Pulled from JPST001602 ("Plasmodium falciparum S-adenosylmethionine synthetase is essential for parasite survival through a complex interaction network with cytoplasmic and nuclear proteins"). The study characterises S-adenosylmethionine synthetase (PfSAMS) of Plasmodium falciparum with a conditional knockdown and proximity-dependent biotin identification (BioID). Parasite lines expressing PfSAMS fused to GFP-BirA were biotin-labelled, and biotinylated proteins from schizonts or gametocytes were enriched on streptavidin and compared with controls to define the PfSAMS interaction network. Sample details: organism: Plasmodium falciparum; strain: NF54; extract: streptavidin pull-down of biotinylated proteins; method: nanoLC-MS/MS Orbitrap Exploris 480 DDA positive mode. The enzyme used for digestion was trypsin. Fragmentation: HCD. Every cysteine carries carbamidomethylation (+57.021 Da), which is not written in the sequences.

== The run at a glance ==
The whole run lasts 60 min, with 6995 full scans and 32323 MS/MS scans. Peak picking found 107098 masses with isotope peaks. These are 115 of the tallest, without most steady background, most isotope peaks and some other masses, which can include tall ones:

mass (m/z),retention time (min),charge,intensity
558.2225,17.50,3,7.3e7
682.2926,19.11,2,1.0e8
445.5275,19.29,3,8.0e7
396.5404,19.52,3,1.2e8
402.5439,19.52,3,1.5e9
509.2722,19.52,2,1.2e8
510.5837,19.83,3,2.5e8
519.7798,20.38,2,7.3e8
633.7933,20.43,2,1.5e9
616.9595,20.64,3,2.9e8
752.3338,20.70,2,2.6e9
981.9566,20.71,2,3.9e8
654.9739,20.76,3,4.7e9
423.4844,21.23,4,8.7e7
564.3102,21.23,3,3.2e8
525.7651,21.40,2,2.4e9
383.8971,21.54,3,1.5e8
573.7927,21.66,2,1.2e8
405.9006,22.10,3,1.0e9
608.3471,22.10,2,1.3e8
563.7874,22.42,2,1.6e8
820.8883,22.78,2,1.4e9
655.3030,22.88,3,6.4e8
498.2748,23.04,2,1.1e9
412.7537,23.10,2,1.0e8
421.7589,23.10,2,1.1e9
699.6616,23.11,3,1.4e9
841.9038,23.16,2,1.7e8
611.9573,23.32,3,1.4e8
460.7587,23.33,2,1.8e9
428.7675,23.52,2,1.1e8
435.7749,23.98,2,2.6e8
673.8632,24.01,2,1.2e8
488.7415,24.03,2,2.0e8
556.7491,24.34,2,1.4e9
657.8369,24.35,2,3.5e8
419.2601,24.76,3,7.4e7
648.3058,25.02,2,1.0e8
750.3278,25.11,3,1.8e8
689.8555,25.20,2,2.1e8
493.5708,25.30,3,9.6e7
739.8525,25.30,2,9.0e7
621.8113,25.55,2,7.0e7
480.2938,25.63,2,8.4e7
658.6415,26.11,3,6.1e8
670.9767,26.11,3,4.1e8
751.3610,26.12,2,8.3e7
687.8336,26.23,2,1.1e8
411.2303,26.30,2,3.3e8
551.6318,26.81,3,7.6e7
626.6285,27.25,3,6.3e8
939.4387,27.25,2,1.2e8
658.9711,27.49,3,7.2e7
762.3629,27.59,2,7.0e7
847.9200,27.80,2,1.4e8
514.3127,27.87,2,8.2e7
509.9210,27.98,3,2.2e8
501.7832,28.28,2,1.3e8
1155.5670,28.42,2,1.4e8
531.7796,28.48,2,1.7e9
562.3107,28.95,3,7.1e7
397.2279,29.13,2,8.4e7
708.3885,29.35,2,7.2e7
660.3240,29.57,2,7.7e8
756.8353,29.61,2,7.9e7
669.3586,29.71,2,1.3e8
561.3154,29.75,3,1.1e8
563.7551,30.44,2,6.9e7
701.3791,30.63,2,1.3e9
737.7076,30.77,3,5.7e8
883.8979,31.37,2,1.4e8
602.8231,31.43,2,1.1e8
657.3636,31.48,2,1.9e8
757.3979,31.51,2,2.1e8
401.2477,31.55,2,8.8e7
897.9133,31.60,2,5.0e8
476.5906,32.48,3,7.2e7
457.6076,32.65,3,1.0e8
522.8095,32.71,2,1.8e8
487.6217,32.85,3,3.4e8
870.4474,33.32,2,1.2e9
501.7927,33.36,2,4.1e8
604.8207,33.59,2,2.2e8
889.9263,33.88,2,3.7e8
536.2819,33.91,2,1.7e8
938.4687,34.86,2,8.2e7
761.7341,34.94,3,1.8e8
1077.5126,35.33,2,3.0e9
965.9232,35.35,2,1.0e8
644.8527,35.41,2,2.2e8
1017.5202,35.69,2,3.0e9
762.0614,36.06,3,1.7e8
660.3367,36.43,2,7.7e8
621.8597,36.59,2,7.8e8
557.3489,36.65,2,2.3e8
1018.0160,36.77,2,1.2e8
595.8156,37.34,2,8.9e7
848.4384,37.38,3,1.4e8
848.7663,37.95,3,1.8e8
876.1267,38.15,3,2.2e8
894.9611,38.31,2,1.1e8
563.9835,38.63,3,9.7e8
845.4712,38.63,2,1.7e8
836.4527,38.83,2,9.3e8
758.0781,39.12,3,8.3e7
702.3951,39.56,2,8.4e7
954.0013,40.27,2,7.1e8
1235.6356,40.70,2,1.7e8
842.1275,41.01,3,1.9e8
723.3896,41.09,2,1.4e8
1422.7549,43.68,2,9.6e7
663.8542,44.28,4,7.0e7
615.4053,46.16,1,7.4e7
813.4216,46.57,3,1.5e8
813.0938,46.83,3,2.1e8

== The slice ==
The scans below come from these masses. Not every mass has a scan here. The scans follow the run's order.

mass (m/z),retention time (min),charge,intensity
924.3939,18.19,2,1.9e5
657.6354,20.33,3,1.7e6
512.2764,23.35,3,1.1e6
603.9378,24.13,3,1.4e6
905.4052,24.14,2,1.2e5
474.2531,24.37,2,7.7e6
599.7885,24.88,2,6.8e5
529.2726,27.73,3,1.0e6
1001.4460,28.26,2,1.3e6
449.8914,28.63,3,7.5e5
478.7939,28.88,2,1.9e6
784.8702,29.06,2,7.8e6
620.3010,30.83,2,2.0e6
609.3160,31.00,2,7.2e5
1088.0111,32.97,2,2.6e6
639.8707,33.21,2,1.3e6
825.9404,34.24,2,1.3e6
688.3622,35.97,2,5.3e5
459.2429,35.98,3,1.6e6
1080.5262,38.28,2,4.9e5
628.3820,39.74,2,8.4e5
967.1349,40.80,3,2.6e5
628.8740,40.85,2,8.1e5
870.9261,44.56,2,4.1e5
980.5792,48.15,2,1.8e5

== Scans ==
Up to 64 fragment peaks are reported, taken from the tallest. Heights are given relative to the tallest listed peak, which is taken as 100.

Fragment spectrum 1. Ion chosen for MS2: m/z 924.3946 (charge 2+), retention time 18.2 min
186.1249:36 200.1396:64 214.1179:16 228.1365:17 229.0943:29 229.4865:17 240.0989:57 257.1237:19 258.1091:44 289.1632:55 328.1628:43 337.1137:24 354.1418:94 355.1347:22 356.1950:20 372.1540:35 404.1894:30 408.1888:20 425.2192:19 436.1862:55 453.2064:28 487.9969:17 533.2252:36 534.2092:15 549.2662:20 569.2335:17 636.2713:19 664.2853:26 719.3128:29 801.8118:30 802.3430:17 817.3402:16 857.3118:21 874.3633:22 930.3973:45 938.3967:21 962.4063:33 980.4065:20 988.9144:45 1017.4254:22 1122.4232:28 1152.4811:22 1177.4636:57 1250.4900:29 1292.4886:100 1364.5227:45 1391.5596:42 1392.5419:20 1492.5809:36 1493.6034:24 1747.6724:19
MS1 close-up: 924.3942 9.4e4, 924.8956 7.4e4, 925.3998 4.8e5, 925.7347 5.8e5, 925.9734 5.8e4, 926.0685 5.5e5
Proposed peptide: NIQQNQCDQWEDNR
P(correct): 99%
Next best: none close
Peak identities: 289.1632 -> y2 +NR | 404.1894 -> y3 +D | 533.2252 -> y4 +E | 719.3128 -> y5 +W | 962.4063 -> y7 +DQ | 1122.4232 -> y8 +C | 1250.4900 -> y9 +Q | 1364.5227 -> y10 +N | 1492.5809 -> y11 +Q | 228.1365 -> b2 +NI | 356.1950 -> b3 +Q | 801.8118 -> y12-H2O^2 | 200.1396 -> a2

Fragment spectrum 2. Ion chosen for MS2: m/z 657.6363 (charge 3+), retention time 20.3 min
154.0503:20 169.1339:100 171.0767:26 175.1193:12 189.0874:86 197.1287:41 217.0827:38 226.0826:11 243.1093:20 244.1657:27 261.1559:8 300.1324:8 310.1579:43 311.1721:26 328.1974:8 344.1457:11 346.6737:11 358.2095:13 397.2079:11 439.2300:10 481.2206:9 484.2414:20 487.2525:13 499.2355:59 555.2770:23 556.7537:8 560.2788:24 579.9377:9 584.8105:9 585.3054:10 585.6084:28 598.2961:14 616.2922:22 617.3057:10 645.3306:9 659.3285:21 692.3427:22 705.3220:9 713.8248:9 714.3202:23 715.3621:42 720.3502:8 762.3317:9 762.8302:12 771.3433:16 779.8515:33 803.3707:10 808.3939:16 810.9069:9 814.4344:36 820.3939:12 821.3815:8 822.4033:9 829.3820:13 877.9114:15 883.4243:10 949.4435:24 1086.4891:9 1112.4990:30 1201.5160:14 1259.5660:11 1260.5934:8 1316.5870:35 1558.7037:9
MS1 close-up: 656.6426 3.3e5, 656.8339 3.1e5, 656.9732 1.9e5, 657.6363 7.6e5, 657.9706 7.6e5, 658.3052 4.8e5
Proposed peptide: SEPVNQGFYEQHASSYK
P(correct): 99%
Next best: none close
Peak identities: 397.2079 -> y3 +SYK | 484.2414 -> y4 +S | 555.2770 -> y5 +A | 692.3427 -> y6 +H | 346.6737 -> y6^2 | 820.3939 -> y7 +Q | 949.4435 -> y8 +E | 1112.4990 -> y9 +Y | 556.7537 -> y9^2 | 1259.5660 -> y10 +F | 1316.5870 -> y11 +G | 1558.7037 -> y13 +NQ | 779.8515 -> y13^2 | 829.3820 -> y14^2 +V | 877.9114 -> y15^2 +P | 585.6084 -> y15^3 | 217.0827 -> b2 +SE | 803.3707 -> y7-NH3 | 713.8248 -> y12-H2O^2 | 714.3202 -> y12-NH3^2 | 771.3433 -> y13-NH3^2 | 189.0874 -> a2 | 300.1324 -> NQG internal | 311.1721 -> PVN internal | 439.2300 -> PVNQ internal

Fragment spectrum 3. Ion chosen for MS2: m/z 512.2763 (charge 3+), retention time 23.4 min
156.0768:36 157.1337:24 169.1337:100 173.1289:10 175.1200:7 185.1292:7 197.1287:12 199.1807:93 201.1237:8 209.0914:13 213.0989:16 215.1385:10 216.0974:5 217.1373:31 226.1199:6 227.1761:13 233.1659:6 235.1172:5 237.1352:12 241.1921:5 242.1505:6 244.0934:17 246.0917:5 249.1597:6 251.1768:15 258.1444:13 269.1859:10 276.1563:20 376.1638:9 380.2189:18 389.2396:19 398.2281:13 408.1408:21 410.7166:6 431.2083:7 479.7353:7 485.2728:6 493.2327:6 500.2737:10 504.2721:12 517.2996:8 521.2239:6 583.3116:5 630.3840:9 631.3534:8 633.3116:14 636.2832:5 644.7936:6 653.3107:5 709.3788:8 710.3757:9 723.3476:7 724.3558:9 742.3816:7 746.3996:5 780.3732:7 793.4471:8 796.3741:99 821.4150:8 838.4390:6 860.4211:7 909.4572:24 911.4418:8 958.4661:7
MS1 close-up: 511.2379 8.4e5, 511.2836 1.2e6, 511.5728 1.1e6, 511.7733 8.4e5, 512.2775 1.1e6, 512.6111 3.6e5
Proposed peptide: KINEEQYIQLEK
P(correct): 90%
Next best: none close
Peak identities: 276.1563 -> y2 +EK | 389.2396 -> y3 +L | 517.2996 -> y4 +Q | 630.3840 -> y5 +I | 793.4471 -> y6 +Y | 485.2728 -> b4 | 742.3816 -> b6 +EQ | 258.1444 -> y2-H2O | 500.2737 -> y4-NH3

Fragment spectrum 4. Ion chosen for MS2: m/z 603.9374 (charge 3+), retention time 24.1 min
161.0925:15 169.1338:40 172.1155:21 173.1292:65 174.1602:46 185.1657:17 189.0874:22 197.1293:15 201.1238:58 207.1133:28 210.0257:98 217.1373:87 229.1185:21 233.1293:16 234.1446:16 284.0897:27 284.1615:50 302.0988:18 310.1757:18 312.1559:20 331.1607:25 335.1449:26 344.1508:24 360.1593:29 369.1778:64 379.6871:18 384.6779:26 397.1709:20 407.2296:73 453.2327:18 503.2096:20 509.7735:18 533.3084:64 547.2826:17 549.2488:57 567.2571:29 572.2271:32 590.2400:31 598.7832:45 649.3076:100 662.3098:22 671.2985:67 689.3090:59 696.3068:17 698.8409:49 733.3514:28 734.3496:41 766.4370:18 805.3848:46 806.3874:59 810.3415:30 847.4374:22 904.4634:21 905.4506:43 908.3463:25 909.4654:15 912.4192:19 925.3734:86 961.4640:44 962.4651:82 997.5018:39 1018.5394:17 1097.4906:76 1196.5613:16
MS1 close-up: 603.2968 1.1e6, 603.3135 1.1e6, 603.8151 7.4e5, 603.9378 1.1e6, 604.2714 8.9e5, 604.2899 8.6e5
Proposed peptide: SFMHSVPVDNECPYK
P(correct): 99%
Next best: none close
Peak identities: 310.1757 -> y2 +YK | 407.2296 -> y3 +P | 567.2571 -> y4 +C | 696.3068 -> y5 +E | 810.3415 -> y6 +N | 925.3734 -> y7 +D | 503.2096 -> b4 | 590.2400 -> b5 +S | 689.3090 -> b6 +V | 908.3463 -> y7-NH3 | 572.2271 -> b5-H2O | 671.2985 -> b6-H2O | 384.6779 -> b7-H2O^2 | 1097.4906 -> b10-NH3 | 549.2488 -> b10-NH3^2 | 207.1133 -> a2 | 284.1615 -> SVP internal | 312.1559 -> PVD internal
Probably mixed in: MIDIAQETER/2 at m/z 603.30, with 360.1593 -> b3 | 662.3098 -> y5 | 733.3514 -> y6 | 961.4640 -> y8

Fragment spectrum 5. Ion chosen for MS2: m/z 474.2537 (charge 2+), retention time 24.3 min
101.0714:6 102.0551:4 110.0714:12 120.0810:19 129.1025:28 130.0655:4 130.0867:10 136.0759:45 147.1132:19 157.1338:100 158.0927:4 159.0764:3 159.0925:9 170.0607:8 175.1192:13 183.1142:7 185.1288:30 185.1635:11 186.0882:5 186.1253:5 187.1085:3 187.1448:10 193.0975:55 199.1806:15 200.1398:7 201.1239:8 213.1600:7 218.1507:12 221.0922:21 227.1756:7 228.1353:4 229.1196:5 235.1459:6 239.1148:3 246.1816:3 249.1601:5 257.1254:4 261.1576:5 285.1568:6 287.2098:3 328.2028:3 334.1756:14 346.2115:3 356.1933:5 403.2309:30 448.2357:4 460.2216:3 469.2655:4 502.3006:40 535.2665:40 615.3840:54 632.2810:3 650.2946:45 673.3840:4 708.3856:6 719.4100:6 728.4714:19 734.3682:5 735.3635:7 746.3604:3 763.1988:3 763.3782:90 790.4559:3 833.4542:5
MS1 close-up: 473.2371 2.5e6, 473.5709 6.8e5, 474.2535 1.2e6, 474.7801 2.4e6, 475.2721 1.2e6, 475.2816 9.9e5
Proposed peptide: AILDSCLR
P(correct): 99%
Next best: none close
Peak identities: 175.1192 -> y1 +R | 448.2357 -> y3 +CL | 535.2665 -> y4 +S | 650.2946 -> y5 +D | 763.3782 -> y6 +L | 185.1288 -> b2 +AI | 158.0927 -> y1-NH3 | 632.2810 -> y5-H2O | 157.1338 -> a2

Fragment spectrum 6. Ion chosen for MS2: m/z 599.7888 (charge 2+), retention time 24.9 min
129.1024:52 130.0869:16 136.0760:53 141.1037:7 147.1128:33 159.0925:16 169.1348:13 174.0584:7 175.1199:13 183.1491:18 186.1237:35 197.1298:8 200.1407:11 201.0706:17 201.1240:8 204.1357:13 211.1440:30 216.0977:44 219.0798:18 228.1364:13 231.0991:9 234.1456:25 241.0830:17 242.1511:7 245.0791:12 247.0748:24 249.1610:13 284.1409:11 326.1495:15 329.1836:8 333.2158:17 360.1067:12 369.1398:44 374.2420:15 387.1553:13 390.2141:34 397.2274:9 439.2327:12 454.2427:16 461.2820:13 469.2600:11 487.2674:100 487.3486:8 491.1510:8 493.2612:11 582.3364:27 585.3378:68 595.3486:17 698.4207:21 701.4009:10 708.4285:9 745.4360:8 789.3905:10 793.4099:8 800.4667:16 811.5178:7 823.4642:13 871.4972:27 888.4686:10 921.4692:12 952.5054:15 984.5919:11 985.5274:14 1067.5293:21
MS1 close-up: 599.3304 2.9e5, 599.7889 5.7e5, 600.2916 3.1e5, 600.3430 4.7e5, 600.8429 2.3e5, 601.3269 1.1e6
Proposed peptide: MDEDIYVVSK
P(correct): 99%
Next best: none close
Peak identities: 147.1128 -> y1 +K | 234.1456 -> y2 +S | 333.2158 -> y3 +V | 595.3486 -> y5 +YV | 708.4285 -> y6 +I | 823.4642 -> y7 +D | 952.5054 -> y8 +E | 1067.5293 -> y9 +D | 247.0748 -> b2 +MD | 491.1510 -> b4 +ED | 129.1024 -> y1-H2O | 130.0869 -> y1-NH3 | 219.0798 -> a2 | 360.1067 -> DED internal | 136.0760 -> imm Y

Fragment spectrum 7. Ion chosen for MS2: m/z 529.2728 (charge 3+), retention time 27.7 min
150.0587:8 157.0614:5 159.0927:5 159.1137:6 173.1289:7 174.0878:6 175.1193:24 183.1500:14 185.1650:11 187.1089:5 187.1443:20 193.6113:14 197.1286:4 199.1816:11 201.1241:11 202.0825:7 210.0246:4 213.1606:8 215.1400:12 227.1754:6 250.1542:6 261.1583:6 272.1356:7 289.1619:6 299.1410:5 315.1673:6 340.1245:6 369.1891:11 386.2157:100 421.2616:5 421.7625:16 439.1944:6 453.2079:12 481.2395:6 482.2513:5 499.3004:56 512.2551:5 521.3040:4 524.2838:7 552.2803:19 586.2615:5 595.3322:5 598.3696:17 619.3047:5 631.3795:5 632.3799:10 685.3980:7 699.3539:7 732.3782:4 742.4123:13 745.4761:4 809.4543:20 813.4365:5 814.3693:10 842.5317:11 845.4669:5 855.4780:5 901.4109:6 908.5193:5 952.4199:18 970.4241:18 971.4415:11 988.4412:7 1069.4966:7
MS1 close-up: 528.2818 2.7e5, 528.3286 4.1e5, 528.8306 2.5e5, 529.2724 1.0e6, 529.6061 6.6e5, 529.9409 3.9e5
Proposed peptide: IDSHVFDSSVLPNR
P(correct): 99%
Next best: none close
Peak identities: 175.1193 -> y1 +R | 289.1619 -> y2 +N | 386.2157 -> y3 +P | 193.6113 -> y3^2 | 499.3004 -> y4 +L | 250.1542 -> y4^2 | 598.3696 -> y5 +V | 685.3980 -> y6 +S | 453.2079 -> b4 | 552.2803 -> b5 +V | 699.3539 -> b6 +F | 814.3693 -> b7 +D | 901.4109 -> b8 +S | 988.4412 -> b9 +S | 272.1356 -> y2-NH3 | 369.1891 -> y3-NH3 | 970.4241 -> b9-H2O | 1069.4966 -> b10-H2O | 201.1241 -> a2 | 524.2838 -> a5 | 159.1137 -> SV-CO internal | 185.1650 -> VL-CO internal | 187.1089 -> SV internal | 213.1606 -> VL internal | 340.1245 -> DSH internal | 439.1944 -> DSHV internal

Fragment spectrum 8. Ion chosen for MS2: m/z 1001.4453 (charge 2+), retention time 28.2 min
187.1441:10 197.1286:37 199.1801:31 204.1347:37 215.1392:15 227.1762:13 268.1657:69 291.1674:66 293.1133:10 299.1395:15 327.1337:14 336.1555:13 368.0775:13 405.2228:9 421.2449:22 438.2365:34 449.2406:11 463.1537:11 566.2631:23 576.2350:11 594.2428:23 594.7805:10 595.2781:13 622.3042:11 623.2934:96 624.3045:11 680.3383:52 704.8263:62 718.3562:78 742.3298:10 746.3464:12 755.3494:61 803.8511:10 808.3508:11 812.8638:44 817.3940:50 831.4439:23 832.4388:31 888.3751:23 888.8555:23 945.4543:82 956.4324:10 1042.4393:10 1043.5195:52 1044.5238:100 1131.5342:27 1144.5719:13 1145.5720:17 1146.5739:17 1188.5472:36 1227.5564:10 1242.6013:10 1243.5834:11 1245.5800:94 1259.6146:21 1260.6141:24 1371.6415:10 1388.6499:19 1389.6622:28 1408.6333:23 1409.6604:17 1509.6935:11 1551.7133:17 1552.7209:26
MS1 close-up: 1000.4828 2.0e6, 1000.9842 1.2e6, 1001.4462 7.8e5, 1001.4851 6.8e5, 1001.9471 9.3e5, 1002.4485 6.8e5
Proposed peptide: not identified
Part of the spectrum fits: LTAYYENTPDLPSNCIK/2 at m/z 999.98, with 215.1392 -> b2 | 449.2406 -> b4 | 718.3562 -> y6 | 831.4439 -> y7 | 956.4324 -> b8 | 1043.5195 -> y9 | 1144.5719 -> y10

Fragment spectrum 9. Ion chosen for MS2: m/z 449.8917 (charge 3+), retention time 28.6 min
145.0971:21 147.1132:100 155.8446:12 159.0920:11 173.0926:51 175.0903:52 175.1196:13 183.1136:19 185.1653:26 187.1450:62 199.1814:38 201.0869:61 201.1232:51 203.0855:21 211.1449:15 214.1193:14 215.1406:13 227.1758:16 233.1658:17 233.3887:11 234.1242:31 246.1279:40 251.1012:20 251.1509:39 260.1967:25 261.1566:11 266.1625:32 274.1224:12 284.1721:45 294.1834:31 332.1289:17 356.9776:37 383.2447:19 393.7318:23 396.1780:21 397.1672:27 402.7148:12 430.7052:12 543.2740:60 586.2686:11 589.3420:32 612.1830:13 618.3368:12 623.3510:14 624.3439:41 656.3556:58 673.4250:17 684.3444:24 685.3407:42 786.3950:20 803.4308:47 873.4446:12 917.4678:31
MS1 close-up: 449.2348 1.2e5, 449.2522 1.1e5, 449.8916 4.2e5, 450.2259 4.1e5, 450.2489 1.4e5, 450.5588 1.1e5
Proposed peptide: MAEVNFLCVHK
P(correct): 99%
Next best: none close
Peak identities: 147.1132 -> y1 +K | 284.1721 -> y2 +H | 383.2447 -> y3 +V | 543.2740 -> y4 +C | 656.3556 -> y5 +L | 803.4308 -> y6 +F | 917.4678 -> y7 +N | 203.0855 -> b2 +MA | 332.1289 -> b3 +E | 266.1625 -> y2-H2O | 786.3950 -> y6-NH3 | 175.0903 -> a2 | 397.1672 -> CVH internal

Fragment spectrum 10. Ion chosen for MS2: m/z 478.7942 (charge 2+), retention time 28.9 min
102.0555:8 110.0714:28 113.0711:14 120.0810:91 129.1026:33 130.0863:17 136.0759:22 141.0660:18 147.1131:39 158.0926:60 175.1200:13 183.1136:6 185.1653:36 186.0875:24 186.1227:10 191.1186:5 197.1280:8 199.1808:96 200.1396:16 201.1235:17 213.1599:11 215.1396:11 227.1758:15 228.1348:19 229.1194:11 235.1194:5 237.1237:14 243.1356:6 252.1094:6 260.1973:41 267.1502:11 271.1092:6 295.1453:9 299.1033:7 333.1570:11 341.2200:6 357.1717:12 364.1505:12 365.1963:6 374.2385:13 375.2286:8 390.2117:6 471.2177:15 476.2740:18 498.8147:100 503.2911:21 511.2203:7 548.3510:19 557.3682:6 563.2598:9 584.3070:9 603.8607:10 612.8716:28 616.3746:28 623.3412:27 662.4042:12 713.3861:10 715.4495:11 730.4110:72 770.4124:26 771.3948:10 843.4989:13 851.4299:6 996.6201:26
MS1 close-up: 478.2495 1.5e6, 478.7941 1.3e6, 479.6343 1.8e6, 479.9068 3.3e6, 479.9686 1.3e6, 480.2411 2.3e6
Proposed peptide: LINLENIK
P(correct): 98%
Next best: none close
Peak identities: 147.1131 -> y1 +K | 260.1973 -> y2 +I | 374.2385 -> y3 +N | 503.2911 -> y4 +E | 616.3746 -> y5 +L | 730.4110 -> y6 +N | 843.4989 -> y7 +I | 227.1758 -> b2 +LI | 341.2200 -> b3 +N | 129.1026 -> y1-H2O | 130.0863 -> y1-NH3 | 243.1356 -> y4-H2O^2 | 713.3861 -> y6-NH3 | 199.1808 -> a2 | 471.2177 -> NLEN internal | 102.0555 -> imm E
Probably mixed in: NAFFTDIK/2 at m/z 478.25, with 186.0875 -> b2 | 333.1570 -> b3 | 476.2740 -> y4 | 623.3412 -> y5 | 770.4124 -> y6

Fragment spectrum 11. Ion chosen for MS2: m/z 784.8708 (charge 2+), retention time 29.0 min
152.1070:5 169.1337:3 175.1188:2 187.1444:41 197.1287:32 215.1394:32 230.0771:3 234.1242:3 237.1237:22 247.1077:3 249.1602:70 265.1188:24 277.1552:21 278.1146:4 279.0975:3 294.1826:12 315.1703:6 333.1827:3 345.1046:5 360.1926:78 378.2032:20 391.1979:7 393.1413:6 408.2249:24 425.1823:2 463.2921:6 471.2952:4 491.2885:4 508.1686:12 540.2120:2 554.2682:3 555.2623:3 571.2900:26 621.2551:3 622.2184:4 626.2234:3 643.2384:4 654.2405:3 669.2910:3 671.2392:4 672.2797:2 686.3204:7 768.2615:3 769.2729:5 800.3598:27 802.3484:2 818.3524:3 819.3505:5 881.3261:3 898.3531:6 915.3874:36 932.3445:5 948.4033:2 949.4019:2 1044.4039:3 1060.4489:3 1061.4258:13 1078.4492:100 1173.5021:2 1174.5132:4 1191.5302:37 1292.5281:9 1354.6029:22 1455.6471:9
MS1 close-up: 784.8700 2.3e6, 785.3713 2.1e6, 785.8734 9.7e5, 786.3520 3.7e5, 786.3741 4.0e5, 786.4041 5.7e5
Proposed peptide: ITYIYDNDYNFK
P(correct): 99%
Next best: none close
Peak identities: 294.1826 -> y2 +FK | 408.2249 -> y3 +N | 571.2900 -> y4 +Y | 686.3204 -> y5 +D | 800.3598 -> y6 +N | 915.3874 -> y7 +D | 1078.4492 -> y8 +Y | 1191.5302 -> y9 +I | 1354.6029 -> y10 +Y | 1455.6471 -> y11 +T | 215.1394 -> b2 +IT | 378.2032 -> b3 +Y | 491.2885 -> b4 +I | 277.1552 -> y2-NH3 | 391.1979 -> y3-NH3 | 554.2682 -> y4-NH3 | 669.2910 -> y5-NH3 | 898.3531 -> y7-NH3 | 1060.4489 -> y8-H2O | 1061.4258 -> y8-NH3 | 1174.5132 -> y9-NH3 | 197.1287 -> b2-H2O | 360.1926 -> b3-H2O | 187.1444 -> a2 | 463.2921 -> a4 | 230.0771 -> DN internal | 237.1237 -> TY-CO internal | 247.1077 -> TY-H2O internal | 265.1188 -> TY internal | 278.1146 -> YN internal | 279.0975 -> YD internal | 345.1046 -> DND internal | 393.1413 -> YDN internal | 425.1823 -> YNF internal | 508.1686 -> YDND internal | 540.2120 -> DYNF internal

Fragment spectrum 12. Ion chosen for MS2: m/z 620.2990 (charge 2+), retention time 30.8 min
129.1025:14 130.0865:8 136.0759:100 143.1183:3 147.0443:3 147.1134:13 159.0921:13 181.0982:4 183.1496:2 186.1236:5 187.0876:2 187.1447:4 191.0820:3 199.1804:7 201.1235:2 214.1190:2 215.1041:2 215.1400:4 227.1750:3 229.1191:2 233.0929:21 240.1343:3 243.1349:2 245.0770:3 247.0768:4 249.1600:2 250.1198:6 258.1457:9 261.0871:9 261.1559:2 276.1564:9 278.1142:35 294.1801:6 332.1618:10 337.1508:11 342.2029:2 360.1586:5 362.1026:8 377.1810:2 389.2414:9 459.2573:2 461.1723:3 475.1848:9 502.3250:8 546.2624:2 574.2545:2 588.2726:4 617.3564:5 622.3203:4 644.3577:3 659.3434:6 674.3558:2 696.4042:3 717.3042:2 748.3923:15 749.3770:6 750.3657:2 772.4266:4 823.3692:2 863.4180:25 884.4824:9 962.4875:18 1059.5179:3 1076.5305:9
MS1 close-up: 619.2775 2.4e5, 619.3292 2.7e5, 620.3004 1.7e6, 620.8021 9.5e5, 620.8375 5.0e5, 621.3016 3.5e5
Proposed peptide: YNVDMDLLEK
P(correct): 99%
Next best: none close
Peak identities: 147.1134 -> y1 +K | 276.1564 -> y2 +E | 389.2414 -> y3 +L | 502.3250 -> y4 +L | 617.3564 -> y5 +D | 748.3923 -> y6 +M | 863.4180 -> y7 +D | 962.4875 -> y8 +V | 1076.5305 -> y9 +N | 278.1142 -> b2 +YN | 377.1810 -> b3 +V | 129.1025 -> y1-H2O | 130.0865 -> y1-NH3 | 258.1457 -> y2-H2O | 261.0871 -> b2-NH3 | 360.1586 -> b3-NH3 | 475.1848 -> b4-NH3 | 250.1198 -> a2 | 186.1236 -> NV-CO internal | 199.1804 -> LL-CO internal | 201.1235 -> DL-CO internal | 214.1190 -> NV internal | 215.1041 -> VD internal | 215.1400 -> LE-CO internal | 227.1750 -> LL internal | 229.1191 -> DL internal | 243.1349 -> LE internal | 247.0768 -> DM internal | 342.2029 -> DLL internal | 362.1026 -> DMD internal | 461.1723 -> VDMD internal | 136.0759 -> imm Y

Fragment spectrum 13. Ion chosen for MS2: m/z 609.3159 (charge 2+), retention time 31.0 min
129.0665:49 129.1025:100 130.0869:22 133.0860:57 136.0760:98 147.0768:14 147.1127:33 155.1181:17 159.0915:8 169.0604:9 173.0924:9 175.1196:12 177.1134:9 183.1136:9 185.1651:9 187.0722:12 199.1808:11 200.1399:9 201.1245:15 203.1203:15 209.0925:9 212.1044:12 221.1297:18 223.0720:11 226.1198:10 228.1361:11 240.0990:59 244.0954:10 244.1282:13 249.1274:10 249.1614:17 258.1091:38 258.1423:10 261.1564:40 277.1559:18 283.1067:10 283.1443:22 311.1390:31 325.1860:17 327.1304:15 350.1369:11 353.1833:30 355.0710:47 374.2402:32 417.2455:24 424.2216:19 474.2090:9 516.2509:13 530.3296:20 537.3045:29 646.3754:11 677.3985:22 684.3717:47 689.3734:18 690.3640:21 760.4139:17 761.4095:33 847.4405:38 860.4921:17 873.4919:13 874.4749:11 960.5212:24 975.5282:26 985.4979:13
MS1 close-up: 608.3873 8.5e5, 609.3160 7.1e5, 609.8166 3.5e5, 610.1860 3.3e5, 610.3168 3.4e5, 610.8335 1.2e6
Proposed peptide: EQLYFYLNK
P(correct): 99%
Next best: none close
Peak identities: 147.1127 -> y1 +K | 261.1564 -> y2 +N | 374.2402 -> y3 +L | 537.3045 -> y4 +Y | 684.3717 -> y5 +F | 847.4405 -> y6 +Y | 424.2216 -> y6^2 | 960.5212 -> y7 +L | 258.1091 -> b2 +EQ | 129.1025 -> y1-H2O | 130.0869 -> y1-NH3 | 244.1282 -> y2-NH3 | 240.0990 -> b2-H2O | 353.1833 -> b3-H2O | 516.2509 -> b4-H2O | 136.0760 -> imm Y

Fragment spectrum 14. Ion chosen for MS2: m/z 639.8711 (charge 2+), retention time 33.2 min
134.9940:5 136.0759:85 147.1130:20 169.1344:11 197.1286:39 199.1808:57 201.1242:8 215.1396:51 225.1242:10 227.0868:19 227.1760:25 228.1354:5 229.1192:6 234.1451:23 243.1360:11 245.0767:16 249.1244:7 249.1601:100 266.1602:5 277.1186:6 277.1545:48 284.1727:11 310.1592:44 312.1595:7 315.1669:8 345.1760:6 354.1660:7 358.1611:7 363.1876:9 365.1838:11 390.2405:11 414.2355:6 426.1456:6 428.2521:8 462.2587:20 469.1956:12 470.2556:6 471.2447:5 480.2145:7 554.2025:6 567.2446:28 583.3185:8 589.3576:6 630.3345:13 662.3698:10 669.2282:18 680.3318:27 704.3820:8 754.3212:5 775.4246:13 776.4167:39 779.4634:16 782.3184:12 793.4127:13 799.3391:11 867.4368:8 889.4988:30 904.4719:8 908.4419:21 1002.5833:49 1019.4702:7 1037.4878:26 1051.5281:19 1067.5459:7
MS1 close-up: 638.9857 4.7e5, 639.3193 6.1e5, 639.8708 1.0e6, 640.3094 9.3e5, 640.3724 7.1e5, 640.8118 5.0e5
Proposed peptide: YIILNSIVESK
P(correct): 99%
Next best: none close
Peak identities: 147.1130 -> y1 +K | 234.1451 -> y2 +S | 363.1876 -> y3 +E | 462.2587 -> y4 +V | 662.3698 -> y6 +SI | 776.4167 -> y7 +N | 889.4988 -> y8 +L | 1002.5833 -> y9 +I | 277.1545 -> b2 +YI | 390.2405 -> b3 +I | 345.1760 -> y3-H2O | 249.1601 -> a2 | 315.1669 -> LNS internal | 414.2355 -> NSIV internal | 428.2521 -> ILNS internal | 136.0759 -> imm Y
Probably mixed in: EIEDLLSDMSK/2 at m/z 640.31, with 243.1360 -> b2 | 365.1838 -> y3 | 480.2145 -> y4 | 567.2446 -> y5 | 680.3318 -> y6 | 793.4127 -> y7 | 908.4419 -> y8 | 1037.4878 -> y9

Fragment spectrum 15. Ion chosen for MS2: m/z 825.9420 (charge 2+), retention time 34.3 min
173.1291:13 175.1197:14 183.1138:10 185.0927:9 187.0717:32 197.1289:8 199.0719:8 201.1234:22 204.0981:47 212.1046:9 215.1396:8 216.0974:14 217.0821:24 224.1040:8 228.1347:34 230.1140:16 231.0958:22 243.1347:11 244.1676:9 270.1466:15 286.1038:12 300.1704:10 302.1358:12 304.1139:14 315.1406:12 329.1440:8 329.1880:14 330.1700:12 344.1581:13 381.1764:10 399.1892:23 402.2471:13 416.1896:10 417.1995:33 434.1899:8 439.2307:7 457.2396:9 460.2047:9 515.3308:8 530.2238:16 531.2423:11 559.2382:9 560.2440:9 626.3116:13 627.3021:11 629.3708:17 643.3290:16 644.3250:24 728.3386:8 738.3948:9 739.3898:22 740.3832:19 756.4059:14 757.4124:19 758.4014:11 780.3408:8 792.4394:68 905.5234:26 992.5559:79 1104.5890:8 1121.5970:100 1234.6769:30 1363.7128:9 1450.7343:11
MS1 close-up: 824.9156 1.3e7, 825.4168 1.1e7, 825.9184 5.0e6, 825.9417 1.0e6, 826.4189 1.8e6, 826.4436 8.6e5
Proposed peptide: LSSEIESIYNINIR
P(correct): 99%
Next best: none close
Peak identities: 175.1197 -> y1 +R | 402.2471 -> y3 +NI | 515.3308 -> y4 +I | 629.3708 -> y5 +N | 792.4394 -> y6 +Y | 905.5234 -> y7 +I | 992.5559 -> y8 +S | 1121.5970 -> y9 +E | 1234.6769 -> y10 +I | 1363.7128 -> y11 +E | 201.1234 -> b2 +LS | 417.1995 -> b4 +SE | 183.1138 -> b2-H2O | 270.1466 -> b3-H2O | 399.1892 -> b4-H2O | 728.3386 -> b7-H2O | 173.1291 -> a2 | 199.0719 -> SE-H2O internal | 215.1396 -> EI-CO internal | 217.0821 -> SE internal | 228.1347 -> NI internal | 243.1347 -> EI internal | 286.1038 -> SSE-H2O internal | 304.1139 -> SSE internal

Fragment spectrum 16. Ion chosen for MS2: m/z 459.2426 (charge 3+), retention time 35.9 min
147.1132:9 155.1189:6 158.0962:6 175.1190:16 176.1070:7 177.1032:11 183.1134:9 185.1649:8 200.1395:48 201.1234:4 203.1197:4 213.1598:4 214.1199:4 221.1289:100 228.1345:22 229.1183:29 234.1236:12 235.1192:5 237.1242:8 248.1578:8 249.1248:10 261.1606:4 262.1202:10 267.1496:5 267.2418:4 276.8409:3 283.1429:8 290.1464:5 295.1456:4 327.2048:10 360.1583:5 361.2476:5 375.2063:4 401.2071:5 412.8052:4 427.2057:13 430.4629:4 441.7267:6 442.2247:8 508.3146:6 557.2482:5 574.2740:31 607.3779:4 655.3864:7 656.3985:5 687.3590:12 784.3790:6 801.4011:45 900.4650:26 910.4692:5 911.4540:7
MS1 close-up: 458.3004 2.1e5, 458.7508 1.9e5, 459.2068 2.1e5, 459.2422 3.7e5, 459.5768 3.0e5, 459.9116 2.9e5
Proposed peptide: TFNLVNIFHDR
P(correct): 99%
Next best: none close
Peak identities: 175.1190 -> y1 +R | 290.1464 -> y2 +D | 427.2057 -> y3 +H | 574.2740 -> y4 +F | 687.3590 -> y5 +I | 801.4011 -> y6 +N | 401.2071 -> y6^2 | 900.4650 -> y7 +V | 249.1248 -> b2 +TF | 557.2482 -> y4-NH3 | 784.3790 -> y6-NH3 | 442.2247 -> y7-NH3^2 | 221.1289 -> a2 | 185.1649 -> LV-CO internal | 200.1395 -> NL-CO internal | 213.1598 -> LV internal | 214.1199 -> VN internal | 228.1345 -> NL internal | 234.1236 -> FN-CO internal | 261.1606 -> IF internal | 262.1202 -> FN internal | 327.2048 -> NLV internal | 375.2063 -> FNL internal

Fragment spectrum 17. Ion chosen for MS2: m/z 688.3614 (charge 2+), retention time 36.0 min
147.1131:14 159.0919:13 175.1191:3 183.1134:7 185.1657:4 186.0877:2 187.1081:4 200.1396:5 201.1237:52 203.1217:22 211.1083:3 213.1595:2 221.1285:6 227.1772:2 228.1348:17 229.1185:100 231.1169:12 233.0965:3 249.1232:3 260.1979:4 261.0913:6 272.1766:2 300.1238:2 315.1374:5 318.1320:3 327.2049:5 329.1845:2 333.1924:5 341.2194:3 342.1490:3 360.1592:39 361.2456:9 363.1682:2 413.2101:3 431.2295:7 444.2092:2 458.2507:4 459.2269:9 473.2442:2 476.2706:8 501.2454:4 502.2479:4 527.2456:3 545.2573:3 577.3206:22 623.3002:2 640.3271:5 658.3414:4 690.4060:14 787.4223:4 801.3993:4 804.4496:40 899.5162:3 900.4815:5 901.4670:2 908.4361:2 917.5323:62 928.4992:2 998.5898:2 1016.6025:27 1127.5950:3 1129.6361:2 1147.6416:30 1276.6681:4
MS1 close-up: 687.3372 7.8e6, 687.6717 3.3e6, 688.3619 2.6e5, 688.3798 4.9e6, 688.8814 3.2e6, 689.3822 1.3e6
The same neutral mass as scan 16, in a different charge state and at about the same time. Shared peaks include that scan's b2, y1 and y6.
Proposed peptide: TFNLVNIFHDR
P(correct): 90%
Next best: none close
Peak identities: 175.1191 -> y1 +R | 801.3993 -> y6 | 1127.5950 -> y9 +NLV | 249.1232 -> b2 +TF | 363.1682 -> b3 +N | 459.2269 -> b4-NH3 | 221.1285 -> a2
Probably mixed in: VEMVINITDTLK/2 at m/z 688.38, with 147.1131 -> y1 | 229.1185 -> b2 | 260.1979 -> y2 | 360.1592 -> b3 | 361.2456 -> y3 | 476.2706 -> y4 | 577.3206 -> y5 | 690.4060 -> y6 | 804.4496 -> y7 | 900.4815 -> b8 | 917.5323 -> y8 | 1016.6025 -> y9 | 1147.6416 -> y10

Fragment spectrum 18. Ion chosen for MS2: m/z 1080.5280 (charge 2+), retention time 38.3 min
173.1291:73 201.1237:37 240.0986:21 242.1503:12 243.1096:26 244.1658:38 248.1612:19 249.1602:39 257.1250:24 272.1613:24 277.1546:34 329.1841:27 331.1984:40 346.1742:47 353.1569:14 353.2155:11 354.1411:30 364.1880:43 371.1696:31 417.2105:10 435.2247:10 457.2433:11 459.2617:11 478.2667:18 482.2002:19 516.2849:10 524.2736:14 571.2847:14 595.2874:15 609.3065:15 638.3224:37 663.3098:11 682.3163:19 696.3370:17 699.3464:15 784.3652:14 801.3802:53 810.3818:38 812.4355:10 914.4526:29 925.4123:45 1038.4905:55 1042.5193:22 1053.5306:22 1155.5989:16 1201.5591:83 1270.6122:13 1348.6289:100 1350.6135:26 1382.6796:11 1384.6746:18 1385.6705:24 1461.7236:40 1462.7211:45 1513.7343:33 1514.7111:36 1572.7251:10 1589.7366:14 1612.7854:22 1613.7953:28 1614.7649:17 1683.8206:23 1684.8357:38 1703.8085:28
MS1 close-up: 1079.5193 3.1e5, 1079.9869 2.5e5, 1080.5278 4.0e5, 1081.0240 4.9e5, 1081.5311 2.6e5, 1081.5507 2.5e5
Proposed peptide: SIQQNQLFYLDNSMFSPK
P(correct): 99%
Next best: none close
Peak identities: 244.1658 -> y2 +PK | 331.1984 -> y3 +S | 478.2667 -> y4 +F | 609.3065 -> y5 +M | 696.3370 -> y6 +S | 810.3818 -> y7 +N | 925.4123 -> y8 +D | 1038.4905 -> y9 +L | 1201.5591 -> y10 +Y | 1348.6289 -> y11 +F | 1461.7236 -> y12 +L | 1703.8085 -> y14 +NQ | 201.1237 -> b2 +SI | 329.1841 -> b3 +Q | 457.2433 -> b4 +Q | 571.2847 -> b5 +N | 699.3464 -> b6 +Q | 812.4355 -> b7 +L | 1572.7251 -> y13-NH3 | 682.3163 -> b6-NH3 | 173.1291 -> a2 | 242.1503 -> IQ internal | 243.1096 -> QN internal | 257.1250 -> QQ internal | 371.1696 -> QQN internal | 1462.7211 -> y12+i
Probably mixed in: YLSIAVENDIQIYNFETK/2 at m/z 1080.55, with 248.1612 -> y2 | 277.1546 -> b2 | 364.1880 -> b3 | 524.2736 -> y4 | 801.3802 -> y6 | 1042.5193 -> y8 | 1384.6746 -> y11 | 1612.7854 -> y13 | 1683.8206 -> y14

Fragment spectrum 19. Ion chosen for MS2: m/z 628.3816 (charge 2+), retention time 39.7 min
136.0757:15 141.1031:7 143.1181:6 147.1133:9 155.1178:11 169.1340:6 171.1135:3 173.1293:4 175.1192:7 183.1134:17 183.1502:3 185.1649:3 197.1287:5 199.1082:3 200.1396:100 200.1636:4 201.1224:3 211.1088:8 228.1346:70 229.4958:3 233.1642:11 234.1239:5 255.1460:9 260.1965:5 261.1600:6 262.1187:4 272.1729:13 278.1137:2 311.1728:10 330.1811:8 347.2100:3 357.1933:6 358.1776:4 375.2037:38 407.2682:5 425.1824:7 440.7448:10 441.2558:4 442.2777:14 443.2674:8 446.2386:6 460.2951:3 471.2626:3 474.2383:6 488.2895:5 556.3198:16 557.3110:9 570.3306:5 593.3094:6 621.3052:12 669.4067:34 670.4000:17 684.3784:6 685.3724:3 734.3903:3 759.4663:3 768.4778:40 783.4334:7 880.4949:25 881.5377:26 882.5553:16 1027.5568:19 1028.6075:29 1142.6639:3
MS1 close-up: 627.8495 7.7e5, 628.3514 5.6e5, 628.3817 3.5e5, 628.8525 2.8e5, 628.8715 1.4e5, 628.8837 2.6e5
Proposed peptide: LNFLVLNGIPR
P(correct): 99%
Next best: none close
Peak identities: 175.1192 -> y1 +R | 272.1729 -> y2 +P | 442.2777 -> y4 +GI | 556.3198 -> y5 +N | 669.4067 -> y6 +L | 768.4778 -> y7 +V | 1142.6639 -> y10 +NFL | 228.1346 -> b2 +LN | 375.2037 -> b3 +F | 488.2895 -> b4 +L | 255.1460 -> y2-NH3 | 211.1088 -> b2-NH3 | 357.1933 -> b3-H2O | 358.1776 -> b3-NH3 | 471.2626 -> b4-NH3 | 570.3306 -> b5-NH3 | 200.1396 -> a2 | 347.2100 -> a3 | 460.2951 -> a4 | 143.1181 -> GI-CO internal | 171.1135 -> GI internal | 233.1642 -> FL-CO internal | 234.1239 -> NF-CO internal | 261.1600 -> FL internal | 262.1187 -> NF internal
Probably mixed in: NIFPVNYFIK/2 at m/z 627.85, with 147.1133 -> y1 | 260.1965 -> y2 | 407.2682 -> y3 | 685.3724 -> b6 | 880.4949 -> y7 | 1027.5568 -> y8

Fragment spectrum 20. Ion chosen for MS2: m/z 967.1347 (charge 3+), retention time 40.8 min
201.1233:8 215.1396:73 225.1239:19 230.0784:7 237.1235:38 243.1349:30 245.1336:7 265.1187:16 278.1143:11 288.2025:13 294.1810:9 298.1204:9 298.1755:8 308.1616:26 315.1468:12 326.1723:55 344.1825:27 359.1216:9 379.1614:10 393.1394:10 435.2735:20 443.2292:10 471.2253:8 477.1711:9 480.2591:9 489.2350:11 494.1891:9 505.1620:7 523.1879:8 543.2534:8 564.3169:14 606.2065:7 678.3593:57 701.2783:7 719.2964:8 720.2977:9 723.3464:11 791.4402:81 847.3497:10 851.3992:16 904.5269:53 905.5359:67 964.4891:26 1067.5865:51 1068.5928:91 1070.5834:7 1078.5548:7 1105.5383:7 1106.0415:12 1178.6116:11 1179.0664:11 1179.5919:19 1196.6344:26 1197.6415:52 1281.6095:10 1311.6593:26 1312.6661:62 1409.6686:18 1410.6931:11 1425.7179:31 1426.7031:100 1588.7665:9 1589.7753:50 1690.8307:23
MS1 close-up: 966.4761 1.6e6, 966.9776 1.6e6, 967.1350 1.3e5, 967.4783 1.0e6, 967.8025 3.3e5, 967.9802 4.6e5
Proposed peptide: LDWQFNTLSDKEDETILQNEWFK
P(correct): 90%
Next best: none close
Peak identities: 294.1810 -> y2 +FK | 480.2591 -> y3 +W | 723.3464 -> y5 +NE | 851.3992 -> y6 +Q | 964.4891 -> y7 +L | 1178.6116 -> y9 +TI | 1179.0664 -> y19^2 | 543.2534 -> b4 | 1105.5383 -> b9 | 201.1233 -> a2

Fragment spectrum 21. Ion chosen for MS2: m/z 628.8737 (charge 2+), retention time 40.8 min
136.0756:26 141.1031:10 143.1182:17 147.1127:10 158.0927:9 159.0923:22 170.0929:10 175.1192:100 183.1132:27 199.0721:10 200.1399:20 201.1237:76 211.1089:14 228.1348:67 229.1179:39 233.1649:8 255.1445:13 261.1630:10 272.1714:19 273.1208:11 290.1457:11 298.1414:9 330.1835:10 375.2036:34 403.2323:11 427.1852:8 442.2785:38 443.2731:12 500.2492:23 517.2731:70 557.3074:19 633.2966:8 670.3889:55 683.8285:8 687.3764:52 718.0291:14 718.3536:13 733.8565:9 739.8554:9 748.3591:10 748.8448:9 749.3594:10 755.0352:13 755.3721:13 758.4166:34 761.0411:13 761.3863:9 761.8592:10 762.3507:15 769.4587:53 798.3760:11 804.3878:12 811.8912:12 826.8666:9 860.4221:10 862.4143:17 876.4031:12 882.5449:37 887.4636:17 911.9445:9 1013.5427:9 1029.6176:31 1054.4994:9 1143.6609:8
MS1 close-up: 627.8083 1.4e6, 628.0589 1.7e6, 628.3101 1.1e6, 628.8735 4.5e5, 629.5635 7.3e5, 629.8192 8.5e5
Against scan 19, the neutral mass is about 0.98 Da heavier. Recurring here: that scan's b2, b3, y1, y2 and y4. Shifted by that mass: scan 19's y5 to 557.3074, y6 to 670.3889, y7 to 769.4587, y10 to 1143.6609.
Proposed peptide: LNFLVLN[Deamidated]GIPR
P(correct): 99%
Next best: none close
Peak identities: 175.1192 -> y1 +R | 272.1714 -> y2 +P | 442.2785 -> y4 +GI | 557.3074 -> y5 +N[Deamidated] | 670.3889 -> y6 +L | 769.4587 -> y7 +V | 882.5449 -> y8 +L | 1029.6176 -> y9 +F | 1143.6609 -> y10 +N | 228.1348 -> b2 +LN | 375.2036 -> b3 +F | 158.0927 -> y1-NH3 | 255.1445 -> y2-NH3 | 211.1089 -> b2-NH3 | 200.1399 -> a2

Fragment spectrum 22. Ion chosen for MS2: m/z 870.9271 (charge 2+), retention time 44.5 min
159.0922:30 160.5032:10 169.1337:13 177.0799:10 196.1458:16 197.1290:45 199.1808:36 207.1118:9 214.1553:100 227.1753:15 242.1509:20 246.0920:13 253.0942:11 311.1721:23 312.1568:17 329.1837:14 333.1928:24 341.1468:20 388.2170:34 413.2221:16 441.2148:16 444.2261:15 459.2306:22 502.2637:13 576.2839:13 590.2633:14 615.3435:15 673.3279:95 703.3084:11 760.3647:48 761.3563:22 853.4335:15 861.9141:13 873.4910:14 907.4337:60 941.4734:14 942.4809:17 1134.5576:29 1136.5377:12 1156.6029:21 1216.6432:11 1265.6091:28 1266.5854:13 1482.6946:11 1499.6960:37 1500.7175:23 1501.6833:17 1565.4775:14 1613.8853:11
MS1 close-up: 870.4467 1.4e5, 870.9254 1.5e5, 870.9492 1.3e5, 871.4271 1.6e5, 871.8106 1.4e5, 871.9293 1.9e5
Proposed peptide: QISFMNIFSPNEWK
P(correct): 99%
Next best: none close
Peak identities: 333.1928 -> y2 +WK | 576.2839 -> y4 +NE | 673.3279 -> y5 +P | 760.3647 -> y6 +S | 907.4337 -> y7 +F | 1134.5576 -> y9 +NI | 1265.6091 -> y10 +M | 1499.6960 -> y12 +SF | 242.1509 -> b2 +QI | 329.1837 -> b3 +S | 444.2261 -> y3-H2O | 1482.6946 -> y12-NH3 | 311.1721 -> b3-H2O | 312.1568 -> b3-NH3 | 459.2306 -> b4-NH3 | 590.2633 -> b5-NH3 | 214.1553 -> a2 | 861.9141 -> parent-H2O^2 | 246.0920 -> MN internal | 341.1468 -> PNE internal | 159.0922 -> imm W

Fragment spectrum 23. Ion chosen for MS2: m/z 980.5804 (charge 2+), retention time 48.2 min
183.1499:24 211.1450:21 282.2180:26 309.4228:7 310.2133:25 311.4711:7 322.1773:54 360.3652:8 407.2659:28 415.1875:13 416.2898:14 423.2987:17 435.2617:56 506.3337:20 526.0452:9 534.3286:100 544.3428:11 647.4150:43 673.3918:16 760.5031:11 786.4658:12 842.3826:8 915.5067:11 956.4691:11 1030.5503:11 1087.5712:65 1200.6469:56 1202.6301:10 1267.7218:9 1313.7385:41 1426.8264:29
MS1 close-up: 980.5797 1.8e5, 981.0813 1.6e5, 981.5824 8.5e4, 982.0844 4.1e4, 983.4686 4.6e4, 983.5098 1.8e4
Proposed peptide: [Gln->pyro-Glu]-QIPLVLIIGDEIEQGIVK
P(correct): 90%
Next best: none close
Peak identities: 416.2898 -> y4 | 544.3428 -> y5 +Q | 673.3918 -> y6 +E | 786.4658 -> y7 +I | 915.5067 -> y8 +E | 1030.5503 -> y9 +D | 1087.5712 -> y10 +G | 1200.6469 -> y11 +I | 1313.7385 -> y12 +I | 1426.8264 -> y13 +L | 322.1773 -> b3 +[Gln->pyro-Glu]-QIP | 435.2617 -> b4 +L | 534.3286 -> b5 +V | 647.4150 -> b6 +L | 760.5031 -> b7 +I | 407.2659 -> a4 | 506.3337 -> a5 | 183.1499 -> IP-CO internal | 211.1450 -> IP internal | 310.2133 -> PLV internal | 423.2987 -> IPLV internal

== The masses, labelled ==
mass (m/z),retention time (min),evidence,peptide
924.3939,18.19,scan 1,NIQQNQCDQWEDNR
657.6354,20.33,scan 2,SEPVNQGFYEQHASSYK
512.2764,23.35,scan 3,KINEEQYIQLEK
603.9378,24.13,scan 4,SFMHSVPVDNECPYK
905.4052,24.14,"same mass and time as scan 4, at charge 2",SFMHSVPVDNECPYK
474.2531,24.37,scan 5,AILDSCLR
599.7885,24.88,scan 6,MDEDIYVVSK
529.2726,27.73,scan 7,IDSHVFDSSVLPNR
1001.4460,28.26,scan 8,unlabelled
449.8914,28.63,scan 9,MAEVNFLCVHK
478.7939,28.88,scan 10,LINLENIK
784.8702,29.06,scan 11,ITYIYDNDYNFK
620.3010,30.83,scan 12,YNVDMDLLEK
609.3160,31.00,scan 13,EQLYFYLNK
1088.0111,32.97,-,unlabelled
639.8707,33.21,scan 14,YIILNSIVESK
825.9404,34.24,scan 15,LSSEIESIYNINIR
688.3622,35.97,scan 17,TFNLVNIFHDR
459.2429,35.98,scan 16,TFNLVNIFHDR
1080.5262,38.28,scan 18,SIQQNQLFYLDNSMFSPK
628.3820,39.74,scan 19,LNFLVLNGIPR
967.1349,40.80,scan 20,LDWQFNTLSDKEDETILQNEWFK
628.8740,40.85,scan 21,LNFLVLN[Deamidated]GIPR
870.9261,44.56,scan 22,QISFMNIFSPNEWK
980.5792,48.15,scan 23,[Gln->pyro-Glu]-QIPLVLIIGDEIEQGIVK